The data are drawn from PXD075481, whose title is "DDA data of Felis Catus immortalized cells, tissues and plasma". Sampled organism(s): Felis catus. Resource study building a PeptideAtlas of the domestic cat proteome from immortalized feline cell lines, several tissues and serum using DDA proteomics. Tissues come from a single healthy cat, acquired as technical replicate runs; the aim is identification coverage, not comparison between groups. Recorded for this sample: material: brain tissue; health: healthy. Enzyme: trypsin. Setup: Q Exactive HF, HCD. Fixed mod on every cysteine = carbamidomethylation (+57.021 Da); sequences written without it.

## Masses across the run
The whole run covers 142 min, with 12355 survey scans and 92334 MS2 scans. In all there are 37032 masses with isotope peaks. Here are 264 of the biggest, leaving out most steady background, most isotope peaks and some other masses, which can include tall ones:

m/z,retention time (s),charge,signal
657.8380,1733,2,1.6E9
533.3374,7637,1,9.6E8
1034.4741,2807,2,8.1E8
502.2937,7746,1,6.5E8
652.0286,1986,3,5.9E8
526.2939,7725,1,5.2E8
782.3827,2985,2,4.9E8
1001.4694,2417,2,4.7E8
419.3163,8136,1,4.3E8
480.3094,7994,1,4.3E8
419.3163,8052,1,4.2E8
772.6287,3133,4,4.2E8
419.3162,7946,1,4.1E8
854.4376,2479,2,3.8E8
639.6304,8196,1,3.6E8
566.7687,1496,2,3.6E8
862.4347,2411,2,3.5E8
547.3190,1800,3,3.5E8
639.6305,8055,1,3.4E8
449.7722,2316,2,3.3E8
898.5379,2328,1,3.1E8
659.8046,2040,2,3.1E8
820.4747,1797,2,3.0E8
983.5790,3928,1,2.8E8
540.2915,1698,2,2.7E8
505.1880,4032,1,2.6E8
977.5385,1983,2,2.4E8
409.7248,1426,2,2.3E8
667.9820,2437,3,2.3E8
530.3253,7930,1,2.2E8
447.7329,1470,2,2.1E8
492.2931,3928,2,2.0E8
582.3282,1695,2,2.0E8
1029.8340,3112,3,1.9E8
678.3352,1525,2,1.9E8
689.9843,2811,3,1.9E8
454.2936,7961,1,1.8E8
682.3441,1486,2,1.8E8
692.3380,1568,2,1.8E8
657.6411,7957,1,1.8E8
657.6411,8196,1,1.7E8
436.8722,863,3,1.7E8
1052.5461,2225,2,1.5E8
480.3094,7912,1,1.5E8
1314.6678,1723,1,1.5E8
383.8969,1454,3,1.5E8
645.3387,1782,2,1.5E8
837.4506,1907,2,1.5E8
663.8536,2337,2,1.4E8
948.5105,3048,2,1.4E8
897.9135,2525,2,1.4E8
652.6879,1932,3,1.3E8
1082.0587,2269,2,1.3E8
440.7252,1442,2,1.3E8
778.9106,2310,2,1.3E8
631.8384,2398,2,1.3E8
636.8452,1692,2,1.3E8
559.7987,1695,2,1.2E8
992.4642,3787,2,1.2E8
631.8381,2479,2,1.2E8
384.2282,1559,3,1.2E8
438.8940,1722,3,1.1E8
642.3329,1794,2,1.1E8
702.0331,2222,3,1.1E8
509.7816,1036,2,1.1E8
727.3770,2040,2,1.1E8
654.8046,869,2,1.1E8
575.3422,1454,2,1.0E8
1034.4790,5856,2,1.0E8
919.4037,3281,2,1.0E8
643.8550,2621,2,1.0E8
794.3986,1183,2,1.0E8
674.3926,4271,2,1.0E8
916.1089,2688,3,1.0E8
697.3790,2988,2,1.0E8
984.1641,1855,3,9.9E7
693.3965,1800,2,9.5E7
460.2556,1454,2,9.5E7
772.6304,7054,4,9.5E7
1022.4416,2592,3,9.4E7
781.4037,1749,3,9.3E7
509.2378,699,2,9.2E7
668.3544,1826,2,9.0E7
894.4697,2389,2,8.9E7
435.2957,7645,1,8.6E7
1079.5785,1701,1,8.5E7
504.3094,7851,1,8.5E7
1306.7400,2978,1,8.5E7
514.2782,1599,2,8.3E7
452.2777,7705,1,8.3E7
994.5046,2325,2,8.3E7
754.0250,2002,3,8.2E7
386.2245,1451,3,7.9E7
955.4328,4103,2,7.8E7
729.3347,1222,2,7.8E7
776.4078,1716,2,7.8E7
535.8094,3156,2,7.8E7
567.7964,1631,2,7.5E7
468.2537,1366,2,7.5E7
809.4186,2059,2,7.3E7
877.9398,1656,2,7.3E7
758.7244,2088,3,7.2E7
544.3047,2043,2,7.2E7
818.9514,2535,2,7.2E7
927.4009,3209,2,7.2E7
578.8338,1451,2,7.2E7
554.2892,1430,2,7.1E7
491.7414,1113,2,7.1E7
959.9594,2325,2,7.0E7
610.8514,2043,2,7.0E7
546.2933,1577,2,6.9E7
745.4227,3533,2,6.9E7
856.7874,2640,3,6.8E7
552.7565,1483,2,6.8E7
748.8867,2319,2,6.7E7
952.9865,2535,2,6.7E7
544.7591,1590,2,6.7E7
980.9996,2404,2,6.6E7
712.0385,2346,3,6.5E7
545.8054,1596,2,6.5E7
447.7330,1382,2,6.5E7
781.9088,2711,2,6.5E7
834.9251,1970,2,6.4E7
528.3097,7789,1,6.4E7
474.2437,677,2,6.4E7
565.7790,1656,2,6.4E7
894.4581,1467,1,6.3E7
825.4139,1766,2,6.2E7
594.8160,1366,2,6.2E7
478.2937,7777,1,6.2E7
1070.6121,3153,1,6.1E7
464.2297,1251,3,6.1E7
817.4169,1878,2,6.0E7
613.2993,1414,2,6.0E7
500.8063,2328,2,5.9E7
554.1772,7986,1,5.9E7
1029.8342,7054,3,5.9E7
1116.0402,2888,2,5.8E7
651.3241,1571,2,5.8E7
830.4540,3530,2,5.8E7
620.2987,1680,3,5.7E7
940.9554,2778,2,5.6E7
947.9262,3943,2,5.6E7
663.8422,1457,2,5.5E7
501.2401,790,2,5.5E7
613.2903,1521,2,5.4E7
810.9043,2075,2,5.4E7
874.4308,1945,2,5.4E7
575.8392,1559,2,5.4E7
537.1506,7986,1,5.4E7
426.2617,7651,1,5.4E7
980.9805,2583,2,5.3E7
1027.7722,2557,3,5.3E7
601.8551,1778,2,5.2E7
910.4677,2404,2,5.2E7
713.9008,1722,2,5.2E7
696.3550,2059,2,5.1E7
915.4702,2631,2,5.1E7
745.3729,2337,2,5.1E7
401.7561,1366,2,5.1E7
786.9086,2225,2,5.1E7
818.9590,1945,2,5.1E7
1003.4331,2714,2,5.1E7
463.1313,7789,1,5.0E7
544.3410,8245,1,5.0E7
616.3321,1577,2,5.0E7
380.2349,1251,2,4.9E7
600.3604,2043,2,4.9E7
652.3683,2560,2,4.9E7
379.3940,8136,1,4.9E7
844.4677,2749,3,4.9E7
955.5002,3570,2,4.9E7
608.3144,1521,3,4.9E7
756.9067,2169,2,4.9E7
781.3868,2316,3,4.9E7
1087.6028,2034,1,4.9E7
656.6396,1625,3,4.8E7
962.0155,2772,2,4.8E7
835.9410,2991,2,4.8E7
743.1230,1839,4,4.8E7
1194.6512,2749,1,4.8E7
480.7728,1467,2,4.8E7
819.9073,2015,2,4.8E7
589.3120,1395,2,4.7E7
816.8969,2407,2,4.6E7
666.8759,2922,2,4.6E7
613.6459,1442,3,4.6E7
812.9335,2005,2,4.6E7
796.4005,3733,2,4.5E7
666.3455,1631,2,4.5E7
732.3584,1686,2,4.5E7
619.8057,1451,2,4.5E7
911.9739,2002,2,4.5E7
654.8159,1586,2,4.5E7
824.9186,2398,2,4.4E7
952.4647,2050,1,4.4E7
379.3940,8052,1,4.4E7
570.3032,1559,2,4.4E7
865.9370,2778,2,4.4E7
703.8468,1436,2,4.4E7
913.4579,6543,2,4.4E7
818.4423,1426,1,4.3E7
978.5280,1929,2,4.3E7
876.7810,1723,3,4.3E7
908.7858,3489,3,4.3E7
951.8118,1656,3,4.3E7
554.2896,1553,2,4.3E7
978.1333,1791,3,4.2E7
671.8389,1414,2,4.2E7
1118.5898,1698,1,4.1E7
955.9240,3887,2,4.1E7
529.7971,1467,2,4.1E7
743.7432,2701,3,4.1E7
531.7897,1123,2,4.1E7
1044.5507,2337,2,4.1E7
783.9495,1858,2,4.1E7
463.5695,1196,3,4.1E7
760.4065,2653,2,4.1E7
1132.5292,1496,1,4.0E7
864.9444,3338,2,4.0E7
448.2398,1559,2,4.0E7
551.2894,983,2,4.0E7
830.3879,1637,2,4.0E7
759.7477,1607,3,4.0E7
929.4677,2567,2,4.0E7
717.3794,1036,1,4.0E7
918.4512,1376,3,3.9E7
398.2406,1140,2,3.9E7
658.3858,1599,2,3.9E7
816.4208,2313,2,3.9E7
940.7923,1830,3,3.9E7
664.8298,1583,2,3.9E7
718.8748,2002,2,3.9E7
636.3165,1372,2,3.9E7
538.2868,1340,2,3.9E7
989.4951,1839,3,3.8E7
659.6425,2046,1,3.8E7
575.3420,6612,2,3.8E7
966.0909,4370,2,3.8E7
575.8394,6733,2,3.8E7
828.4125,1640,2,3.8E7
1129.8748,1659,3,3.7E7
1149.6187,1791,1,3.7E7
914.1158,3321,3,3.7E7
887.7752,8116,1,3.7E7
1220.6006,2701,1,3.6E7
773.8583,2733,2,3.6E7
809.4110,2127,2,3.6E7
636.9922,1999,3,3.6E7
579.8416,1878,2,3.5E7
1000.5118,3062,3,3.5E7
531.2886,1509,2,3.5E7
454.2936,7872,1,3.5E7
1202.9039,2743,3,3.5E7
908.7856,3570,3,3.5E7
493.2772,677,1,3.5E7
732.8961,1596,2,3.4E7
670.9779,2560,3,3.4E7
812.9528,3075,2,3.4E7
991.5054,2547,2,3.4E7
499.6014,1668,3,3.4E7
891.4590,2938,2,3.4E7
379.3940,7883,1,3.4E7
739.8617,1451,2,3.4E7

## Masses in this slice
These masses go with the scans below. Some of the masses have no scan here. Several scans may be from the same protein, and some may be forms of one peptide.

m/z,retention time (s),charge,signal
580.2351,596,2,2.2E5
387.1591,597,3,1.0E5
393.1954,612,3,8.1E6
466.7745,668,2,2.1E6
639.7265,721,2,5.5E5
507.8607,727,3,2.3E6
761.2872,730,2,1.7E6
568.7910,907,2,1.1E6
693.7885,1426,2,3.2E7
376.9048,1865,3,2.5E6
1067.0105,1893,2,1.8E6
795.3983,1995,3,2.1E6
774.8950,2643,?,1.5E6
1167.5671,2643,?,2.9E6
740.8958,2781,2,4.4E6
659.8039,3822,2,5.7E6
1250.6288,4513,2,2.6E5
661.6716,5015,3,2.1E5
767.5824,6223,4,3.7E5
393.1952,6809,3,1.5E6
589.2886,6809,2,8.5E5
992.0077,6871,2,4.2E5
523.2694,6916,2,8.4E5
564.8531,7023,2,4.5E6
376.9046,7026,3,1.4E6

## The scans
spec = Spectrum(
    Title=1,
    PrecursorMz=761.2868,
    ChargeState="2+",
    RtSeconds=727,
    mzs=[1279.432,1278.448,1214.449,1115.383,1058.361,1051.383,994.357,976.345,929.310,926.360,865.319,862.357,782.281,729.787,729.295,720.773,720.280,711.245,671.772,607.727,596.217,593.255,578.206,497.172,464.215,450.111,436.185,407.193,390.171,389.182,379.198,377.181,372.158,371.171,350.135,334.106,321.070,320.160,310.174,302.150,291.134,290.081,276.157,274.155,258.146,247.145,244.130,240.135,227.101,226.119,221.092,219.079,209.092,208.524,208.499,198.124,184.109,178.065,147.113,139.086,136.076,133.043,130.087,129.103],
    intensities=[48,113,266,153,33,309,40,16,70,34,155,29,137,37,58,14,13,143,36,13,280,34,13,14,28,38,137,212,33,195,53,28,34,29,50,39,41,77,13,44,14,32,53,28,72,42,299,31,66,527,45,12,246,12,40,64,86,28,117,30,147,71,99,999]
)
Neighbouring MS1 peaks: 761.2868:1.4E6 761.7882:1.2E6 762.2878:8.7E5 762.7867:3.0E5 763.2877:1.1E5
Peaks accounted for:
- 147.11: y1
- 276.16: y2
- 436.19: y3
- 596.22: y4
- 711.25: y5
- 782.28: y6
- 929.31: y7
- 1058.36: y8
- 1115.38: y9
- 1278.45: y10
- 244.13: b2
- 407.19: b3
- 464.22: b4
- 593.26: b5
- 926.36: b8
- 129.10: y1-H2O
- 130.09: y1-NH3
- 258.15: y2-H2O
- 578.21: y4-H2O
- 865.32: y7-CH4SO
- 994.36: y8-CH4SO
- 1051.38: y9-CH4SO
- 1214.45: y10-CH4SO
- 226.12: b2-H2O
- 227.10: b2-NH3
- 389.18: b3-H2O
- 862.36: b8-CH4SO
- 379.20: a3
- 219.08: int M(+15.99)A
- 221.09: int YG
- 290.08: int CE
- 321.07: int CC
- 334.11: int GEM(+15.99)
- 350.14: int YGE
- 450.11: int CCE
- 497.17: int YGEM(+15.99)
- 133.04: immonium C(cam)
- 136.08: immonium Y
Peptide matches:
1. DKYGEM(+15.99)ADCCEK (firm, 99%)

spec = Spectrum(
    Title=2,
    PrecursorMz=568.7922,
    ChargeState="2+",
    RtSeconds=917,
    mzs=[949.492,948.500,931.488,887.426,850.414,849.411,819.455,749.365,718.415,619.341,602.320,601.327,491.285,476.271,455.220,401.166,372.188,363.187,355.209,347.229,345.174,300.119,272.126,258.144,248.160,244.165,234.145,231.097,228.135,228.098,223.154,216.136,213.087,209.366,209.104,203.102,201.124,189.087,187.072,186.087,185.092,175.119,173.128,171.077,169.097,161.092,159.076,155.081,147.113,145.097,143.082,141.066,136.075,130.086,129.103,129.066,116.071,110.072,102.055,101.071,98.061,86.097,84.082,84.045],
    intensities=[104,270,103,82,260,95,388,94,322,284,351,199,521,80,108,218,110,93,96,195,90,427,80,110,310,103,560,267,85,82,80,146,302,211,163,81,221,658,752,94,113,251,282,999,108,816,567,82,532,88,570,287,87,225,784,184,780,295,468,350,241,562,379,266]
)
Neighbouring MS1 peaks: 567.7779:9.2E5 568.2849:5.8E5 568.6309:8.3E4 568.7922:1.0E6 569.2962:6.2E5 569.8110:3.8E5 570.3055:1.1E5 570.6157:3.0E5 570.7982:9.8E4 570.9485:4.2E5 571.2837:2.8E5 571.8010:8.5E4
Peaks accounted for:
- 147.11: y1
- 234.15: y2
- 347.23: y3
- 491.29: y5
- 619.34: y6
- 718.42: y7
- 819.46: y8
- 948.50: y9
- 189.09: b2
- 129.10: y1-H2O
- 130.09: y1-NH3
- 216.14: y2-H2O
- 601.33: y6-H2O
- 602.32: y6-NH3
- 171.08: b2-H2O
- 300.12: b3-H2O
- 401.17: b4-H2O
- 161.09: a2
- 173.13: int TV-CO
- 186.09: int QG
- 201.12: int TV
- 203.10: int TE-CO
- 213.09: int TE-H2O
- 228.14: int VQ
- 231.10: int TE
- 258.14: int GSI
- 345.17: int GSIS
- 372.19: int VQGS
- 84.05: immonium E-H2O
- 84.08: immonium K-NH3
- 86.10: immonium L/I
- 101.07: immonium Q
- 102.06: immonium E
Peptide matches:
1. STETVQGSISK (firm, 99%)

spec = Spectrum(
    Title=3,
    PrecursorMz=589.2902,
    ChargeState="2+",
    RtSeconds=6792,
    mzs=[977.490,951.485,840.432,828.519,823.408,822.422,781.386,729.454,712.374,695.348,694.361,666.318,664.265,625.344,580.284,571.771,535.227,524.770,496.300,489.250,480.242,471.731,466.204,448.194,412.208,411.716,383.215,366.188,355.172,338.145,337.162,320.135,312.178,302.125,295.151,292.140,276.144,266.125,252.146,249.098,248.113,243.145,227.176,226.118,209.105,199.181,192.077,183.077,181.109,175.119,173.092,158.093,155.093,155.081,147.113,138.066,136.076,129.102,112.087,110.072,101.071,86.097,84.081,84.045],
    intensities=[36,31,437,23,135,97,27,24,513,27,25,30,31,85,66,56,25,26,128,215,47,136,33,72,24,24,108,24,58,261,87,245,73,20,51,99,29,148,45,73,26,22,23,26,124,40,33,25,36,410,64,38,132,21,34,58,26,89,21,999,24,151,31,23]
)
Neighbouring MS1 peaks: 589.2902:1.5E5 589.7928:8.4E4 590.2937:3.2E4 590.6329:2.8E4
Peaks accounted for:
- 175.12: y1
- 312.18: y2
- 383.22: y3
- 496.30: y4
- 625.34: y5
- 712.37: y6
- 840.43: y7
- 977.49: y8
- 489.25: y8++
- 524.77: y9++
- 338.15: b3
- 466.20: b4
- 158.09: y1-NH3
- 295.15: y2-NH3
- 366.19: y3-NH3
- 694.36: y6-H2O
- 695.35: y6-NH3
- 822.42: y7-H2O
- 823.41: y7-NH3
- 411.72: y7-H2O++
- 412.21: y7-NH3++
- 480.24: y8-H2O++
- 183.08: b2-H2O
- 320.14: b3-H2O
- 448.19: b4-H2O
- 535.23: b5-H2O
- 664.27: b6-H2O
- 173.09: a2
- 580.28: parent-H2O++
- 181.11: int AH-CO
- 209.11: int AH
- 266.13: int HQ
- 337.16: int AHQ
- 84.05: immonium E-H2O
- 86.10: immonium L/I
- 101.07: immonium Q
- 110.07: immonium H
- 112.09: immonium R-NH3
Peptide matches:
1. EAHQSEIAHR (firm, 99%)

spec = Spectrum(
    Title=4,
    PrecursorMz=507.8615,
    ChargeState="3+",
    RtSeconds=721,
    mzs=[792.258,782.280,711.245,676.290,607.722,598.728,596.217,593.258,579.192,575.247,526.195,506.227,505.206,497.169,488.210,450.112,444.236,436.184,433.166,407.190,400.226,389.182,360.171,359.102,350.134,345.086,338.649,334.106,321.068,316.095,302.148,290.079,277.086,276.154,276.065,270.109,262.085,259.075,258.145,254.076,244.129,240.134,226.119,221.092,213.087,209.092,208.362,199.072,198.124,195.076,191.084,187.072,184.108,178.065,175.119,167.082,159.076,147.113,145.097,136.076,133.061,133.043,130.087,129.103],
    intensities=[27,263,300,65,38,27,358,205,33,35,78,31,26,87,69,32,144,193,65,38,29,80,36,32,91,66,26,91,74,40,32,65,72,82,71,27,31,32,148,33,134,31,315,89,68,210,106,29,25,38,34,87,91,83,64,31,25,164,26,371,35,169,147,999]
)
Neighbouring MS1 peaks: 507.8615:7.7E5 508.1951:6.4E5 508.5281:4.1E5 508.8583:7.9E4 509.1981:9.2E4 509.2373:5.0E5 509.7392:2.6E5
The same neutral mass as scan 1, at another charge and at about the same time. Shared peaks include that scan's b3, b5, y1, y2, y3, y4, y5 and y6.
Peaks accounted for:
- 147.11: y1
- 276.15: y2
- 436.18: y3
- 596.22: y4
- 711.25: y5
- 782.28: y6
- 244.13: b2
- 407.19: b3
- 593.26: b5
- 129.10: y1-H2O
- 130.09: y1-NH3
- 258.15: y2-H2O
- 579.19: y4-NH3
- 226.12: b2-H2O
- 389.18: b3-H2O
- 575.25: b5-H2O
- 676.29: b6-CH4SO
- 159.08: int GE-CO
- 187.07: int GE
- 221.09: int YG
- 259.08: int EM(+15.99)-H2O
- 262.09: int CE-CO
- 276.07: int DC
- 277.09: int EM(+15.99)
- 290.08: int CE
- 316.10: int GEM(+15.99)-H2O
- 321.07: int CC
- 334.11: int GEM(+15.99)
- 350.13: int YGE
- 450.11: int CCE
- 497.17: int YGEM(+15.99)
- 133.04: immonium C(cam)
- 136.08: immonium Y
Peptide matches:
1. DKYGEM(+15.99)ADCCEK (firm, 99%)

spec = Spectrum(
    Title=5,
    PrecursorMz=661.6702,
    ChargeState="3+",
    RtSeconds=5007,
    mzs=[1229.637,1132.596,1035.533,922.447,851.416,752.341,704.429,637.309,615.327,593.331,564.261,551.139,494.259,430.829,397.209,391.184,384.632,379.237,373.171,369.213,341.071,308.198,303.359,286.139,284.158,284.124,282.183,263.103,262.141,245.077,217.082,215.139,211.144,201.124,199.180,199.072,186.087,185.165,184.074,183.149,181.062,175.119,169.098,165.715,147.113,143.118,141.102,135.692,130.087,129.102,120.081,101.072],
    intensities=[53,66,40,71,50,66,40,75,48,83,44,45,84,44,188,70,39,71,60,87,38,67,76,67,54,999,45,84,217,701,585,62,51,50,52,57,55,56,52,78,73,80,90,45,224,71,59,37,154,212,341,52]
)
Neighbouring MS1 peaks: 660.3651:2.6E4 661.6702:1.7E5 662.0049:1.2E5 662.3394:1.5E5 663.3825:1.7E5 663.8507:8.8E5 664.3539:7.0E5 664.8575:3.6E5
Peaks accounted for:
- 147.11: y1
- 262.14: y2
- 391.18: y3
- 637.31: y5
- 752.34: y6
- 922.45: y8
- 1035.53: y9
- 1229.64: y11
- 615.33: y11++
- 245.08: b2
- 851.42: b8
- 1132.60: b11
- 129.10: y1-H2O
- 130.09: y1-NH3
- 373.17: y3-H2O
- 217.08: a2
- 141.10: int PA-CO
- 169.10: int PA
- 183.15: int LP-CO
- 211.14: int LP
- 263.10: int DF
- 282.18: int LPA
- 284.12: int PAD
- 286.14: int AVD
- 308.20: int LPP
- 379.24: int PPLA
- 397.21: int LPAD
- 494.26: int PADLP
- 593.33: int PPLAVD
- 120.08: immonium F
Peptide matches:
1. DELPADLPPLAVDFVEDK (firm, 99%)

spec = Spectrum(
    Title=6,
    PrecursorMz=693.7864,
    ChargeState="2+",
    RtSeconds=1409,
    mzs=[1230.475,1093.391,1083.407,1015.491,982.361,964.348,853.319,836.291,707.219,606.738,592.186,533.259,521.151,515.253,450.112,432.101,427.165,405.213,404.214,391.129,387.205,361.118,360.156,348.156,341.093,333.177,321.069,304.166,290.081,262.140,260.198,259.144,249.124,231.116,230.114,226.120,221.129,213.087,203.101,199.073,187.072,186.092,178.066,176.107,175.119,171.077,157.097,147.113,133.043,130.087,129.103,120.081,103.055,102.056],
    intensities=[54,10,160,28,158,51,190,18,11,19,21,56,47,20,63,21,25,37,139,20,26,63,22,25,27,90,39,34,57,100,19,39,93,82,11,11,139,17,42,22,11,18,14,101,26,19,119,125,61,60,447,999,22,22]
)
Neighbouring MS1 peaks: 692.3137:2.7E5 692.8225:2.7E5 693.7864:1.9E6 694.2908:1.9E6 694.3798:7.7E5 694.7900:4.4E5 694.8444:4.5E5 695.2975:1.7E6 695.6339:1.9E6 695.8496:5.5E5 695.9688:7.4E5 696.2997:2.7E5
Peaks accounted for:
- 147.11: y1
- 262.14: y2
- 333.18: y3
- 404.21: y4
- 533.26: y5
- 853.32: y7
- 427.17: y7++
- 982.36: y8
- 1083.41: y9
- 1230.48: y10
- 157.10: b2
- 304.17: b3
- 405.21: b4
- 130.09: y1-NH3
- 964.35: y8-H2O
- 606.74: y10-H2O++
- 387.21: b4-H2O
- 129.10: a2
- 187.07: int AD
- 221.13: int FT-CO
- 249.12: int FT
- 290.08: int EC
- 321.07: int CC
- 361.12: int CEA
- 391.13: int TEC
- 432.10: int ECC-H2O
- 450.11: int ECC
- 521.15: int CCEA
- 102.06: immonium E
- 120.08: immonium F
- 133.04: immonium C(cam)
Peptide matches:
1. GVFTECCEAADK (firm, 99%)

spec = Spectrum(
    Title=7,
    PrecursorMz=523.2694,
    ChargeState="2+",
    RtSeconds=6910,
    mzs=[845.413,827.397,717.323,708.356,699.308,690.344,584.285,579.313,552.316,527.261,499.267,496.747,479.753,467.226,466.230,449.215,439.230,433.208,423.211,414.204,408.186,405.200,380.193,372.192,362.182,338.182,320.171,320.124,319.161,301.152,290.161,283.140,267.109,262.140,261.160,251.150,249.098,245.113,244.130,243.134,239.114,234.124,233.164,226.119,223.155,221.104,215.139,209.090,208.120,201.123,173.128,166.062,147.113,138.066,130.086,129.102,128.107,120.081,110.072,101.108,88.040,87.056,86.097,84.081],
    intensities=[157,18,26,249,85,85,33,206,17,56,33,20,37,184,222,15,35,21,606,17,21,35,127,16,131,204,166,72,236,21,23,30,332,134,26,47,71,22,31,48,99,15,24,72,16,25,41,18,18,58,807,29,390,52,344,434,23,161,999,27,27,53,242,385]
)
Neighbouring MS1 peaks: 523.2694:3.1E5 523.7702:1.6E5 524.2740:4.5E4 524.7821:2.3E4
Peaks accounted for:
- 147.11: y1
- 262.14: y2
- 319.16: y3
- 466.23: y4
- 579.31: y5
- 290.16: y5++
- 708.36: y6
- 845.41: y7
- 423.21: y7++
- 479.75: y8++
- 201.12: b2
- 338.18: b3
- 467.23: b4
- 129.10: y1-H2O
- 130.09: y1-NH3
- 244.13: y2-H2O
- 245.11: y2-NH3
- 301.15: y3-H2O
- 690.34: y6-H2O
- 827.40: y7-H2O
- 414.20: y7-H2O++
- 320.17: b3-H2O
- 449.22: b4-H2O
- 173.13: a2
- 439.23: a4
- 215.14: int EL-CO
- 223.16: int LH-CO
- 233.16: int LF-CO
- 239.11: int HE-CO
- 243.13: int EL
- 249.10: int HE-H2O
- 251.15: int LH
- 261.16: int LF
- 267.11: int HE
- 320.12: int FGD
- 362.18: int LHE-H2O
- 380.19: int LHE
- 433.21: int LFGD
- 527.26: int HELF
- 84.08: immonium K-NH3
- 86.10: immonium L/I
- 88.04: immonium D
- 101.11: immonium K
- 110.07: immonium H
- 120.08: immonium F
Peptide matches:
1. SLHELFGDK (firm, 99%)

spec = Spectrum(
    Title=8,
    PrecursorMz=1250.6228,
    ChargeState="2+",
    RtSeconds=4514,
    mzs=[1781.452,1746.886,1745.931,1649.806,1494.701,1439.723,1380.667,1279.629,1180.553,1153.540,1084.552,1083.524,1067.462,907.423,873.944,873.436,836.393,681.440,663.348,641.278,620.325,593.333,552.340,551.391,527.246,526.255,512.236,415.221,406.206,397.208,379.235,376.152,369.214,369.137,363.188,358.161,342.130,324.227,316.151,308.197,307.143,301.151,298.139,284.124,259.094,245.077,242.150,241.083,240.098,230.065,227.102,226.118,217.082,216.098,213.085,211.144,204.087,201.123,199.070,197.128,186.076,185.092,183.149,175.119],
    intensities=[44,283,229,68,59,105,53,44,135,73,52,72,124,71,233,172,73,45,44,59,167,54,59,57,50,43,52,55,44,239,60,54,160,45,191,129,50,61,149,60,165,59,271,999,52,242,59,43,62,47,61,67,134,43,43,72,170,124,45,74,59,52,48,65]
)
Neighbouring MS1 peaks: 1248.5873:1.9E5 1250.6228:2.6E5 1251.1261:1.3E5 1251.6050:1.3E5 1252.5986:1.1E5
Peaks accounted for:
- 307.14: y2
- 406.21: y3
- 663.35: y5
- 907.42: y7
- 1153.54: y9
- 873.44: y15++
- 245.08: b2
- 358.16: b3
- 526.26: b5
- 641.28: b6
- 217.08: a2
- 873.94: y15++ 13C
Peptide matches:
1. DELPADLPPLAVDFVEDKEVCK picked at isotope +1 (good, 90%)

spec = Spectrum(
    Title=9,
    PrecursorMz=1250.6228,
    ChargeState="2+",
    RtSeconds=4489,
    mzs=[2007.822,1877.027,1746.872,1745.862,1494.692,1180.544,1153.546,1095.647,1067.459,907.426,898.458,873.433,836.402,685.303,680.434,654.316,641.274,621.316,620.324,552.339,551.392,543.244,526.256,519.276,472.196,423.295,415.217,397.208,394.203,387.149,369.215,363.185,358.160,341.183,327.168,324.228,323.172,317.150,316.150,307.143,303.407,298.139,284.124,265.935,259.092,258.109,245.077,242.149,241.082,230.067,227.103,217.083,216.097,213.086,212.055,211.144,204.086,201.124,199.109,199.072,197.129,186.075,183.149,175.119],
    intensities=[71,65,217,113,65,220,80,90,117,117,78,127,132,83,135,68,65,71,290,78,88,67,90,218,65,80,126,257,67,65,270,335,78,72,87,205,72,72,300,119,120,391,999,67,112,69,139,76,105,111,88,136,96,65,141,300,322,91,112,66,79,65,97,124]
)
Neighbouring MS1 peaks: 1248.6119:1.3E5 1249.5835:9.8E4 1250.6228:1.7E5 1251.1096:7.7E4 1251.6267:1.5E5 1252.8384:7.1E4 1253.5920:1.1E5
Peaks accounted for:
- 307.14: y2
- 907.43: y7
- 1153.55: y9
- 1745.86: y15
- 873.43: y15++
- 245.08: b2
- 358.16: b3
- 526.26: b5
- 641.27: b6
- 217.08: a2
- 1746.87: y15 13C
Peptide matches:
1. DELPADLPPLAVDFVEDKEVCK picked at isotope +1 (good, 85%)

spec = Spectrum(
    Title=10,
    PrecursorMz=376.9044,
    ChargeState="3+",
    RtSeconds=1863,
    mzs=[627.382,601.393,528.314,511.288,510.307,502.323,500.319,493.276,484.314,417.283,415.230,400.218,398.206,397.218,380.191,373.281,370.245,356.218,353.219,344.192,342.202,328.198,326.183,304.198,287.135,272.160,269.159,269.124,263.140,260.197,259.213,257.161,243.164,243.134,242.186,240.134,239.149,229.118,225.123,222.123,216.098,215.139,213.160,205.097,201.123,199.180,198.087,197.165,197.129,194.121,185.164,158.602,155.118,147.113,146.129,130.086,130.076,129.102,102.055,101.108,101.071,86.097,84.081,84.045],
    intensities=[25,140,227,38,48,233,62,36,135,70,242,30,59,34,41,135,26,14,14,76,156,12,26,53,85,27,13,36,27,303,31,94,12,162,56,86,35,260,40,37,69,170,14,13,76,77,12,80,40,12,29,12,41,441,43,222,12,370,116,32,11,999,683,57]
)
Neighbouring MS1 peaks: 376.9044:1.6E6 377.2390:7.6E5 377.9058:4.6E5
Peaks accounted for:
- 147.11: y1
- 260.20: y2
- 373.28: y3
- 502.32: y4
- 601.39: y5
- 257.16: b2
- 344.19: b3
- 415.23: b4
- 528.31: b5
- 627.38: b6
- 129.10: y1-H2O
- 130.09: y1-NH3
- 242.19: y2-H2O
- 484.31: y4-H2O
- 239.15: b2-H2O
- 240.13: b2-NH3
- 326.18: b3-H2O
- 397.22: b4-H2O
- 398.21: b4-NH3
- 510.31: b5-H2O
- 511.29: b5-NH3
- 101.11: a1
- 500.32: a5
- 185.16: int LV-CO
- 198.09: int QS-H2O
- 201.12: int VE-CO
- 213.16: int LV
- 215.14: int EL-CO
- 216.10: int QS
- 225.12: int EL-H2O
- 229.12: int VE
- 243.13: int EL
- 269.12: int QSA-H2O
- 272.16: int SAL
- 287.14: int QSA
- 342.20: int LVE
- 356.22: int ELL
- 400.22: int QSAL
- 84.05: immonium E-H2O
- 84.08: immonium K-NH3
- 86.10: immonium L/I
- 101.07: immonium Q
- 102.06: immonium E
Peptide matches:
1. KQSALVELLK (firm, 99%)

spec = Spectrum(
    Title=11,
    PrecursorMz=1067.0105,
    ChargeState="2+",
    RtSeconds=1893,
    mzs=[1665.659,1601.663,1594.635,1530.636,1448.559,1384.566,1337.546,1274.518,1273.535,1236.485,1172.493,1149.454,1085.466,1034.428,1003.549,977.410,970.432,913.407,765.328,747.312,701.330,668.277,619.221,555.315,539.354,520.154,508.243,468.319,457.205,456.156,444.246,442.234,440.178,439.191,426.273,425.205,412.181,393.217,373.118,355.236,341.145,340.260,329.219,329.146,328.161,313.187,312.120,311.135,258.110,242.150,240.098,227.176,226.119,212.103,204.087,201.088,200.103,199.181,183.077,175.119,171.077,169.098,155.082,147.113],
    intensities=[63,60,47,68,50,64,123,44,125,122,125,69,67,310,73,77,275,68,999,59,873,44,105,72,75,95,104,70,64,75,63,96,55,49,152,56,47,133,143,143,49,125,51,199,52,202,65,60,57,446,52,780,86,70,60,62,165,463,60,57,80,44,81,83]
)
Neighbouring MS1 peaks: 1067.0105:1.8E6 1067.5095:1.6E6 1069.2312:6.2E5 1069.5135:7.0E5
Peaks accounted for:
- 147.11: y1
- 393.22: y3
- 508.24: y4
- 668.28: y5
- 765.33: y6
- 977.41: y8
- 1034.43: y9
- 1149.45: y10
- 1236.49: y11
- 1337.55: y12
- 1594.64: y14
- 227.18: b2
- 340.26: b3
- 468.32: b4
- 539.35: b5
- 329.22: y3-CH4SO
- 444.25: y4-CH4SO
- 701.33: y6-CH4SO
- 747.31: y6-H2O
- 913.41: y8-CH4SO
- 970.43: y9-CH4SO
- 1172.49: y11-CH4SO
- 1273.54: y12-CH4SO
- 1448.56: y13-NH3
- 1530.64: y14-CH4SO
- 199.18: a2
- 155.08: int GP
- 183.08: int AE-H2O
- 200.10: int QA
- 201.09: int AE
- 240.10: int EQ-H2O
- 242.15: int IQ
- 258.11: int EQ
- 311.14: int QAE-H2O
- 313.19: int IQA
- 329.15: int QAE
- 355.24: int LIQ
- 373.12: int DPC
- 426.27: int LIQA
- 457.21: int QAEQ
- 520.15: int PCDM(+15.99)
- 619.22: int PCDM(+15.99)V
Peptide matches:
1. LLIQAEQTSDGPDPCDM(+15.99)VK (firm, 99%)

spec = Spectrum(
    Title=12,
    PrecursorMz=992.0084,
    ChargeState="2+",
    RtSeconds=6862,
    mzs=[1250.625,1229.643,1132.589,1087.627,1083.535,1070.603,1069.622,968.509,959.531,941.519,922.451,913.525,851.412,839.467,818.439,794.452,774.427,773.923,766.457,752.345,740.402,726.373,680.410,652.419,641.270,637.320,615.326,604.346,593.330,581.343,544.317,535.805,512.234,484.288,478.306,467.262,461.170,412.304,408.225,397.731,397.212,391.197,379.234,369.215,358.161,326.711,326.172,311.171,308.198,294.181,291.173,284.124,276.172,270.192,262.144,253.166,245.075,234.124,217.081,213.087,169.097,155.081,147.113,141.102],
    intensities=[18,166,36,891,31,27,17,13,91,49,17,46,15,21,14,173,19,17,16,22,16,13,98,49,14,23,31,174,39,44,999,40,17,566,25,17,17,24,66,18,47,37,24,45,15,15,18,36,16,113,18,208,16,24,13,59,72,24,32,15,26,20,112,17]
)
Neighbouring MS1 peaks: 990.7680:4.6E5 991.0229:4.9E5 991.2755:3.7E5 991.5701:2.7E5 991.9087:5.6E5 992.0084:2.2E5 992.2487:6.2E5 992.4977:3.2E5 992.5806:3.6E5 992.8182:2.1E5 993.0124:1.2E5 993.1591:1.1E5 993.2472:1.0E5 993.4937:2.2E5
The same neutral mass as scan 5, in a different charge state, but 31 min later. Shared peaks include that scan's b11, y1, y2, y5, y6, y8, y11 and y11++.
Peaks accounted for:
- 147.11: y1
- 262.14: y2
- 637.32: y5
- 752.35: y6
- 922.45: y8
- 1229.64: y11
- 615.33: y11++
- 245.08: b2
- 358.16: b3
- 851.41: b8
- 1132.59: b11
- 217.08: a2
Peptide matches:
1. DELPADLPPLAVDFVEDK (good, 90%)

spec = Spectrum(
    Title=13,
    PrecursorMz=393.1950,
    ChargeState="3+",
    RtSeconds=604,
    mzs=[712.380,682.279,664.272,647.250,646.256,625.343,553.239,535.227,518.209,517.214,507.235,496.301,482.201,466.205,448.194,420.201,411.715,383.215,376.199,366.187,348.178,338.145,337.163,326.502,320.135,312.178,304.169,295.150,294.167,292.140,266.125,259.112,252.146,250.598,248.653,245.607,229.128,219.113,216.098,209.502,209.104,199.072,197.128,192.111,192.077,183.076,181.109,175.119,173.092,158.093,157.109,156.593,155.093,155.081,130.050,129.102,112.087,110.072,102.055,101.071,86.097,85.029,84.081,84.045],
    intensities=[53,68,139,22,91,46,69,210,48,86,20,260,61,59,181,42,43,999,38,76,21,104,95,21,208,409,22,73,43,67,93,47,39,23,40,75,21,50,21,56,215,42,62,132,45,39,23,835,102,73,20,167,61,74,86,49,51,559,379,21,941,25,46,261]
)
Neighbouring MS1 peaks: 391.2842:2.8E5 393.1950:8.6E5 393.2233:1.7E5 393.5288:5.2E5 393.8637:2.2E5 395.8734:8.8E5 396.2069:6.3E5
The same neutral mass as scan 3, at another charge, but 103 min earlier. Recurring here: that scan's b3, b4, y1, y2, y3, y4, y5 and y6.
Peaks accounted for:
- 175.12: y1
- 312.18: y2
- 156.59: y2++
- 383.22: y3
- 192.11: y3++
- 496.30: y4
- 248.65: y4++
- 625.34: y5
- 712.38: y6
- 326.50: y8+++
- 338.15: b3
- 466.21: b4
- 553.24: b5
- 682.28: b6
- 157.11: y1-H2O
- 158.09: y1-NH3
- 294.17: y2-H2O
- 295.15: y2-NH3
- 366.19: y3-NH3
- 304.17: y5-H2O++
- 348.18: y6-NH3++
- 411.72: y7-H2O++
- 183.08: b2-H2O
- 320.14: b3-H2O
- 448.19: b4-H2O
- 535.23: b5-H2O
- 664.27: b6-H2O
- 102.06: a1
- 173.09: a2
- 181.11: int AH-CO
- 209.10: int AH
- 216.10: int QS
- 266.13: int HQ
- 337.16: int AHQ
- 482.20: int HQSE
- 84.05: immonium E-H2O
- 86.10: immonium L/I
- 101.07: immonium Q
- 110.07: immonium H
- 112.09: immonium R-NH3
Peptide matches:
1. EAHQSEIAHR (firm, 99%)

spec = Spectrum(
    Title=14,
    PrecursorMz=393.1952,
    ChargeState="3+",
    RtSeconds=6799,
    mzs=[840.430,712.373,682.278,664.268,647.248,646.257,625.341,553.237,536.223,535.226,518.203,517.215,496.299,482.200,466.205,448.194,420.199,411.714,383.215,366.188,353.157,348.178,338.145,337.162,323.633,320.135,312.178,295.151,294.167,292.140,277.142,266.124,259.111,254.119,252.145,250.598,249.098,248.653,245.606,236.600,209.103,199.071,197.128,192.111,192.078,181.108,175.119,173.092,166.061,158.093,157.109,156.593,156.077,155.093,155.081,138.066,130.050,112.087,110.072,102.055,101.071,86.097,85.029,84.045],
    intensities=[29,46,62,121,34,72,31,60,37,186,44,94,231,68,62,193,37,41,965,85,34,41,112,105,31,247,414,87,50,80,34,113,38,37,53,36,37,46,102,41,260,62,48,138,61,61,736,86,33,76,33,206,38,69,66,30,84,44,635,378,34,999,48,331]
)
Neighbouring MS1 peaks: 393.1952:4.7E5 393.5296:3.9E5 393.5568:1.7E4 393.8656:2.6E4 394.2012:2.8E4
The same precursor as scan 13, but 103 min later. Shared peaks include that scan's y2, y2++, y3, y3++, y4, y4++, y5 and y6.
Peaks accounted for:
- 175.12: y1
- 312.18: y2
- 156.59: y2++
- 383.22: y3
- 192.11: y3++
- 496.30: y4
- 248.65: y4++
- 625.34: y5
- 712.37: y6
- 840.43: y7
- 338.15: b3
- 466.21: b4
- 553.24: b5
- 682.28: b6
- 157.11: y1-H2O
- 158.09: y1-NH3
- 294.17: y2-H2O
- 295.15: y2-NH3
- 366.19: y3-NH3
- 348.18: y6-NH3++
- 411.71: y7-H2O++
- 320.14: b3-H2O
- 448.19: b4-H2O
- 535.23: b5-H2O
- 664.27: b6-H2O
- 102.06: a1
- 173.09: a2
- 181.11: int AH-CO
- 209.10: int AH
- 266.12: int HQ
- 337.16: int AHQ
- 353.16: int HQS
- 482.20: int HQSE
- 84.05: immonium E-H2O
- 86.10: immonium L/I
- 101.07: immonium Q
- 110.07: immonium H
- 112.09: immonium R-NH3
Peptide matches:
1. EAHQSEIAHR (firm, 99%)

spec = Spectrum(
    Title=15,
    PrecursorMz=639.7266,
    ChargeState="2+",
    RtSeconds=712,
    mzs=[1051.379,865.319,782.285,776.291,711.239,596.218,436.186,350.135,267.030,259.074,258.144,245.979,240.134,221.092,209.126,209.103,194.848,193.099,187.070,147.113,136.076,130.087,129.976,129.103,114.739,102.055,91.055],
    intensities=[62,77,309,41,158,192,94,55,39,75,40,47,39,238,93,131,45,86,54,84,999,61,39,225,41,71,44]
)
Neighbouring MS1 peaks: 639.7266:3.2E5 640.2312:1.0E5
Against scan 1, this peptide measures about 243.12 Da lighter. Recurring here: scan 1's y1, y3, y4, y5 and y6. Shifted by that mass: scan 1's b4 to 221.09 (b2 here), b5 to 350.14 (b3 here).
Peaks accounted for:
- 147.11: y1
- 436.19: y3
- 596.22: y4
- 711.24: y5
- 782.29: y6
- 221.09: b2
- 350.14: b3
- 129.10: y1-H2O
- 130.09: y1-NH3
- 258.14: y2-H2O
- 865.32: y7-CH4SO
- 1051.38: y9-CH4SO
- 193.10: a2
- 187.07: int GE
- 102.06: immonium E
- 136.08: immonium Y
Peptide matches:
1. YGEM(+15.99)ADCCEK (firm, 99%)

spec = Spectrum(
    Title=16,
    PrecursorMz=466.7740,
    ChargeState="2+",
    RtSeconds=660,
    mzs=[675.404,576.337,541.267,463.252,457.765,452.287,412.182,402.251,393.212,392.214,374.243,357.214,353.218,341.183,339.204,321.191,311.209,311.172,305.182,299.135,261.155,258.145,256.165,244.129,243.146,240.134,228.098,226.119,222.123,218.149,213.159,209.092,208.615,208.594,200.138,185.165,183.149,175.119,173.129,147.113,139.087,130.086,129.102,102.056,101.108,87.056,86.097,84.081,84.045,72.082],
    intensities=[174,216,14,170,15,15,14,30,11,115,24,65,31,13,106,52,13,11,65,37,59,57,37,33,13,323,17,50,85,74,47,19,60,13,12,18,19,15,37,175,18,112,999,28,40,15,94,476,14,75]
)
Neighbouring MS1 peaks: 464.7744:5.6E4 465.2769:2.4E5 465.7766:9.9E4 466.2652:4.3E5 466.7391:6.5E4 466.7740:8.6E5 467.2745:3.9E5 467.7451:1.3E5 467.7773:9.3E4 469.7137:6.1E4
Peaks accounted for:
- 147.11: y1
- 218.15: y2
- 305.18: y3
- 392.21: y4
- 463.25: y5
- 576.34: y6
- 675.40: y7
- 402.25: y8++
- 258.15: b2
- 357.21: b3
- 129.10: y1-H2O
- 130.09: y1-NH3
- 200.14: y2-H2O
- 240.13: b2-H2O
- 339.20: b3-H2O
- 452.29: b4-H2O
- 102.06: a1
- 457.77: parent-H2O++
- 185.17: int VL-CO
- 213.16: int VL
- 72.08: immonium V
- 84.05: immonium E-H2O
- 84.08: immonium K-NH3
- 86.10: immonium L/I
- 101.11: immonium K
Peptide matches:
1. EKVLASSAK (firm, 99%)

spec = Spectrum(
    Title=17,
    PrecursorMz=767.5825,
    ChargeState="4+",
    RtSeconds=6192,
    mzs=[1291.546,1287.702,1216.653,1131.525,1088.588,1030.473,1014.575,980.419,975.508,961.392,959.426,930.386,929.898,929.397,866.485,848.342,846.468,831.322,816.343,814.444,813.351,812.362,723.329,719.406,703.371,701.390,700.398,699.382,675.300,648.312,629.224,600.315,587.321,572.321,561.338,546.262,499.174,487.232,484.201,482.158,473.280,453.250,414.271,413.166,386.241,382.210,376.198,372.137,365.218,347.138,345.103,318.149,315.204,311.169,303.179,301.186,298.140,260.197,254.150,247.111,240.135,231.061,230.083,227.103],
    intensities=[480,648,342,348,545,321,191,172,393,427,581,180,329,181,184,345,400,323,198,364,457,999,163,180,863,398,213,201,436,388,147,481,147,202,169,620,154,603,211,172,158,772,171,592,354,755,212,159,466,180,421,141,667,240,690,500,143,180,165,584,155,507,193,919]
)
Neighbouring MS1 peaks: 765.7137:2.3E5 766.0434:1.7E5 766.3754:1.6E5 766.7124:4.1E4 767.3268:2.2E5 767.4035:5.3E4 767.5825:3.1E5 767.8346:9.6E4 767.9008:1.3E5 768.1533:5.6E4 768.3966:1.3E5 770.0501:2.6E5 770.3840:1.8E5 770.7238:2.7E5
Peaks accounted for:
- 303.18: y2
- 546.26: y4
- 675.30: y5
- 812.36: y6
- 959.43: y7
- 1030.47: y8
- 1131.53: y9
- 1291.55: y10
- 848.34: y14++
- 961.39: y16++
- 231.06: b2
- 345.10: b3
- 499.17: b5
- 831.32: b8
- 816.34: y14-CH4SO++
- 929.40: y16-CH4SO++
- 482.16: b5-NH3
- 629.22: b6-NH3
- 298.14: int PEA
- 413.17: int PEAD
- 484.20: int PEADA
- 487.23: int PGFGQ
- 600.32: int PGFGQL
- 929.90: y16-CH4SO++ 13C
Peptide matches:
1. DDNPGFGQLVTPEADAM(+15.99)CTAFHENEQR picked at isotope +2 (good, 95%)

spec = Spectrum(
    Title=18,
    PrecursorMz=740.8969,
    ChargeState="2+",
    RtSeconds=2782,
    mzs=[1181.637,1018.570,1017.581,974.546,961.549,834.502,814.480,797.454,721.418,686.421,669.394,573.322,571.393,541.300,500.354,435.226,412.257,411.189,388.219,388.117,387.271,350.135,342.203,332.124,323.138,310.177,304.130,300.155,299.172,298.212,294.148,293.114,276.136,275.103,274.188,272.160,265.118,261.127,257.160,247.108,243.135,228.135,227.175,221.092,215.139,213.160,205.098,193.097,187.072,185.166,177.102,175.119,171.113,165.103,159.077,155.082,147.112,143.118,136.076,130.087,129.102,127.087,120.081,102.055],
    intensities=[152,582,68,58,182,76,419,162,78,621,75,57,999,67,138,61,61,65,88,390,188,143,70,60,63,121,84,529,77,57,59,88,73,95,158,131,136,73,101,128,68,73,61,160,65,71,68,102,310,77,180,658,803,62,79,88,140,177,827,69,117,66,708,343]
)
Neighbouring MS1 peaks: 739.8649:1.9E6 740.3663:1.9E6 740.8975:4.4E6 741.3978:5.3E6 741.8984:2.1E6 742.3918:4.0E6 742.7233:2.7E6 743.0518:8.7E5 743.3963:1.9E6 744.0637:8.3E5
Peaks accounted for:
- 175.12: y1
- 274.19: y2
- 387.27: y3
- 500.35: y4
- 571.39: y5
- 686.42: y6
- 814.48: y7
- 961.55: y8
- 1018.57: y9
- 1181.64: y10
- 171.11: b2
- 300.16: b3
- 257.16: y2-NH3
- 669.39: y6-NH3
- 797.45: y7-NH3
- 143.12: a2
- 272.16: a3
- 159.08: int GE-CO
- 177.10: int GF-CO
- 185.17: int LV-CO
- 187.07: int GE
- 193.10: int YG-CO
- 205.10: int GF
- 213.16: int LV
- 221.09: int YG
- 227.18: int LL
- 265.12: int EY-CO
- 275.10: int EY-H2O
- 276.14: int FQ
- 293.11: int EY
- 298.21: int ALL
- 332.12: int GEY-H2O
- 350.14: int GEY
- 102.06: immonium E
- 120.08: immonium F
- 136.08: immonium Y
Peptide matches:
1. LGEYGFQN(+0.98)ALLVR (good, 90%)
2. LGEYGFQN(+0.98)ALIVR (speculative, 10%)
Mass alone cannot separate the I and L versions.

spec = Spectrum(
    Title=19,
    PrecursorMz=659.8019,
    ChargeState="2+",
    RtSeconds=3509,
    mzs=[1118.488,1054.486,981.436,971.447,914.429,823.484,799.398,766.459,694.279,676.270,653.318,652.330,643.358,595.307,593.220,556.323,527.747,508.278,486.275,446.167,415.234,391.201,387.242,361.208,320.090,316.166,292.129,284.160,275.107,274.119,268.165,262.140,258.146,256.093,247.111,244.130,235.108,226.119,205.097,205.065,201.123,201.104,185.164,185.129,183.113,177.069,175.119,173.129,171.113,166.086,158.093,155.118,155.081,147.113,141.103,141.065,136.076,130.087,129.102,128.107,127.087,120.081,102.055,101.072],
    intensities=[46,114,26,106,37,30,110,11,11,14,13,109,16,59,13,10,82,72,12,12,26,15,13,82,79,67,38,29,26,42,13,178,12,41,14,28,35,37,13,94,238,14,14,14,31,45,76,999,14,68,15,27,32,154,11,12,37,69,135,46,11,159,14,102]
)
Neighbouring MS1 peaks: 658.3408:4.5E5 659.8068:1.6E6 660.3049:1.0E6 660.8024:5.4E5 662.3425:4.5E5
Peaks accounted for:
- 147.11: y1
- 262.14: y2
- 361.21: y3
- 508.28: y4
- 595.31: y5
- 652.33: y6
- 799.40: y7
- 914.43: y8
- 971.45: y9
- 1118.49: y10
- 201.12: b2
- 129.10: y1-H2O
- 130.09: y1-NH3
- 244.13: y2-H2O
- 391.20: y7-H2O++
- 1054.49: y10-CH4SO
- 183.11: b2-H2O
- 284.16: b3-CH4SO
- 173.13: a2
- 177.07: int M(+15.99)G-CO
- 205.07: int M(+15.99)G
- 205.10: int FG
- 235.11: int SF
- 247.11: int VM(+15.99)
- 274.12: int FGS-H2O
- 292.13: int FGS
- 320.09: int M(+15.99)GD
- 120.08: immonium F
Peptide matches:
1. TVM(+15.99)GDFGSFVDK (firm, 99%)

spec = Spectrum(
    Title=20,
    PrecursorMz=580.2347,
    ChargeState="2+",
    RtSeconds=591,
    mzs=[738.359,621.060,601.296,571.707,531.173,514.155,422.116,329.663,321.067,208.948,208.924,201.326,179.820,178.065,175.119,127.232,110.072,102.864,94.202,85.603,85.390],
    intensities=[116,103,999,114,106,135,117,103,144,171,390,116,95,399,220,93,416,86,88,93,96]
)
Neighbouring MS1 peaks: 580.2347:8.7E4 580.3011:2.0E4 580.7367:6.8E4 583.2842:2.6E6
Peaks accounted for:
- 175.12: y1
- 601.30: y5
- 738.36: y6
- 321.07: b2
- 422.12: b3
- 110.07: immonium H
Peptide matches:
1. CCTHPEAER (firm, 98%)

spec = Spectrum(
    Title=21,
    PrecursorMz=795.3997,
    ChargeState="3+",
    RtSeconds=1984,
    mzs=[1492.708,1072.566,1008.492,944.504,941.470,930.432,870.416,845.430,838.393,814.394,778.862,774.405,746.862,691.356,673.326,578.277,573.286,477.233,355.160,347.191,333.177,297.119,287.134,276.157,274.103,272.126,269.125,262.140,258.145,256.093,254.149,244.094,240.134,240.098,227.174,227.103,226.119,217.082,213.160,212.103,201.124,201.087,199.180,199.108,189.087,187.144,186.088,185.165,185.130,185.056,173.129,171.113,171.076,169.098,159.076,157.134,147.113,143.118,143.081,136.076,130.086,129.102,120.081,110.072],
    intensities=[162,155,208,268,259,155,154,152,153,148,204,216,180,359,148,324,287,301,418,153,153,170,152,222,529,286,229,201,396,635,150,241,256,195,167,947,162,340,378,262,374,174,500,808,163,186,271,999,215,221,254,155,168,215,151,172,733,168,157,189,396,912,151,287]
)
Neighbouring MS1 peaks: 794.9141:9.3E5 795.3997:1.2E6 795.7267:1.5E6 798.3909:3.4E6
Peaks accounted for:
- 147.11: y1
- 276.16: y2
- 347.19: y3
- 941.47: y8
- 778.86: y13++
- 213.16: b2
- 129.10: y1-H2O
- 130.09: y1-NH3
- 258.15: y2-H2O
- 673.33: y6-H2O
- 185.17: a2
- 256.09: int SEG-H2O
- 269.13: int GQT-H2O
- 274.10: int SEG
- 287.13: int GQT
- 110.07: immonium H
Peptide matches:
1. LVSEGQTLPEM(+15.99)EIHLQTDAEK (good, 90%)

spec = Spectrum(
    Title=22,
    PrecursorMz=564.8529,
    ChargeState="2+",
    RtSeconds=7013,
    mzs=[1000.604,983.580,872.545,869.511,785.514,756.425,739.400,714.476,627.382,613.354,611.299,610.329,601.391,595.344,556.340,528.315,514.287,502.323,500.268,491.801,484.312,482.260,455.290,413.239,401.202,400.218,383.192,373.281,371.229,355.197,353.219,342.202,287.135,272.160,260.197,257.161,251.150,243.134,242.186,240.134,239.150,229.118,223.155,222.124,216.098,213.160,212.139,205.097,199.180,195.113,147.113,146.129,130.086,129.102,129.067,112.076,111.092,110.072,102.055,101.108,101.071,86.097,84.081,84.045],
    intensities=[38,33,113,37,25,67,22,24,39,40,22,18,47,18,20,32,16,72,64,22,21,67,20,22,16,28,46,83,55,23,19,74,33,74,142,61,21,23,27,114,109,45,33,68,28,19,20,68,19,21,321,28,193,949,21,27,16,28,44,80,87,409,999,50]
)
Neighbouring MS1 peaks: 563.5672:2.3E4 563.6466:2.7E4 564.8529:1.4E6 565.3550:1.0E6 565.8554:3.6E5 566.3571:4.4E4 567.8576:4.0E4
Same neutral mass as scan 10, at another charge, but 86 min later. Recurring here: that scan's b2, b5, b6, y1, y2, y3, y4 and y5.
Peaks accounted for:
- 147.11: y1
- 260.20: y2
- 373.28: y3
- 502.32: y4
- 601.39: y5
- 714.48: y6
- 785.51: y7
- 872.55: y8
- 1000.60: y9
- 257.16: b2
- 528.32: b5
- 627.38: b6
- 756.43: b7
- 869.51: b8
- 491.80: b9++
- 129.10: y1-H2O
- 130.09: y1-NH3
- 242.19: y2-H2O
- 484.31: y4-H2O
- 983.58: y9-NH3
- 239.15: b2-H2O
- 240.13: b2-NH3
- 739.40: b7-NH3
- 101.11: a1
- 556.34: parent-NH3++
- 272.16: int SAL
- 287.14: int QSA
- 342.20: int LVE
- 371.23: int SALV
- 400.22: int QSAL
- 413.24: int ALVE
- 455.29: int LVEL
- 84.05: immonium E-H2O
- 84.08: immonium K-NH3
- 86.10: immonium L/I
- 101.07: immonium Q
- 102.06: immonium E
Peptide matches:
1. KQSALVELLK (firm, 99%)

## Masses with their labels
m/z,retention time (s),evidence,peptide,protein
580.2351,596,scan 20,CCTHPEAER,ALB
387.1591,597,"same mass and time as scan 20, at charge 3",CCTHPEAER,ALB
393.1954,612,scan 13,EAHQSEIAHR,ALB
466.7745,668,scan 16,EKVLASSAK,ALB
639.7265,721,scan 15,YGEM(+15.99)ADCCEK,ALB
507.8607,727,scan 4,DKYGEM(+15.99)ADCCEK,ALB
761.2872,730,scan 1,DKYGEM(+15.99)ADCCEK,ALB
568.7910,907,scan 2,STETVQGSISK,TRAP1
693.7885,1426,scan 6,GVFTECCEAADK,ALB
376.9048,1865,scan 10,KQSALVELLK,ALB
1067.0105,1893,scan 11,LLIQAEQTSDGPDPCDM(+15.99)VK,CACNA2D1
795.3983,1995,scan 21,LVSEGQTLPEM(+15.99)EIHLQTDAEK,TRAP1
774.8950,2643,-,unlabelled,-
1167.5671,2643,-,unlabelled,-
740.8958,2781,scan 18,LGEYGFQN(+0.98)ALLVR,ALB
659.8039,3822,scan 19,TVM(+15.99)GDFGSFVDK,ALB
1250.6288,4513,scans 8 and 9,DELPADLPPLAVDFVEDKEVCK picked at isotope +1,ALB
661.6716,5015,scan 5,DELPADLPPLAVDFVEDK,ALB
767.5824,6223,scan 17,DDNPGFGQLVTPEADAM(+15.99)CTAFHENEQR picked at isotope +2,ALB
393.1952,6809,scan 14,EAHQSEIAHR,ALB
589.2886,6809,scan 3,EAHQSEIAHR,ALB
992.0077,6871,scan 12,DELPADLPPLAVDFVEDK,ALB
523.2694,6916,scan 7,SLHELFGDK,a variant or close relative of ALB
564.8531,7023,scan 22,KQSALVELLK,ALB
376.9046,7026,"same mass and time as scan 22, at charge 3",KQSALVELLK,ALB

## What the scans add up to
- Scans 1, 3, 4, 5, 6, 7, 8, 9, 10, 12, 13, 14, 15, 16, 17, 18, 19, 20 and 22: 13 peptides of Albumin (ALB, P49064) or of its close relatives.
- Scans 2 and 21: 2 peptides of Histidine kinase/HSP90-like ATPase domain-containing protein (TRAP1, A0ABI7WSF0). These scans cover residues 91-101 and 145-165 of its 718 residues.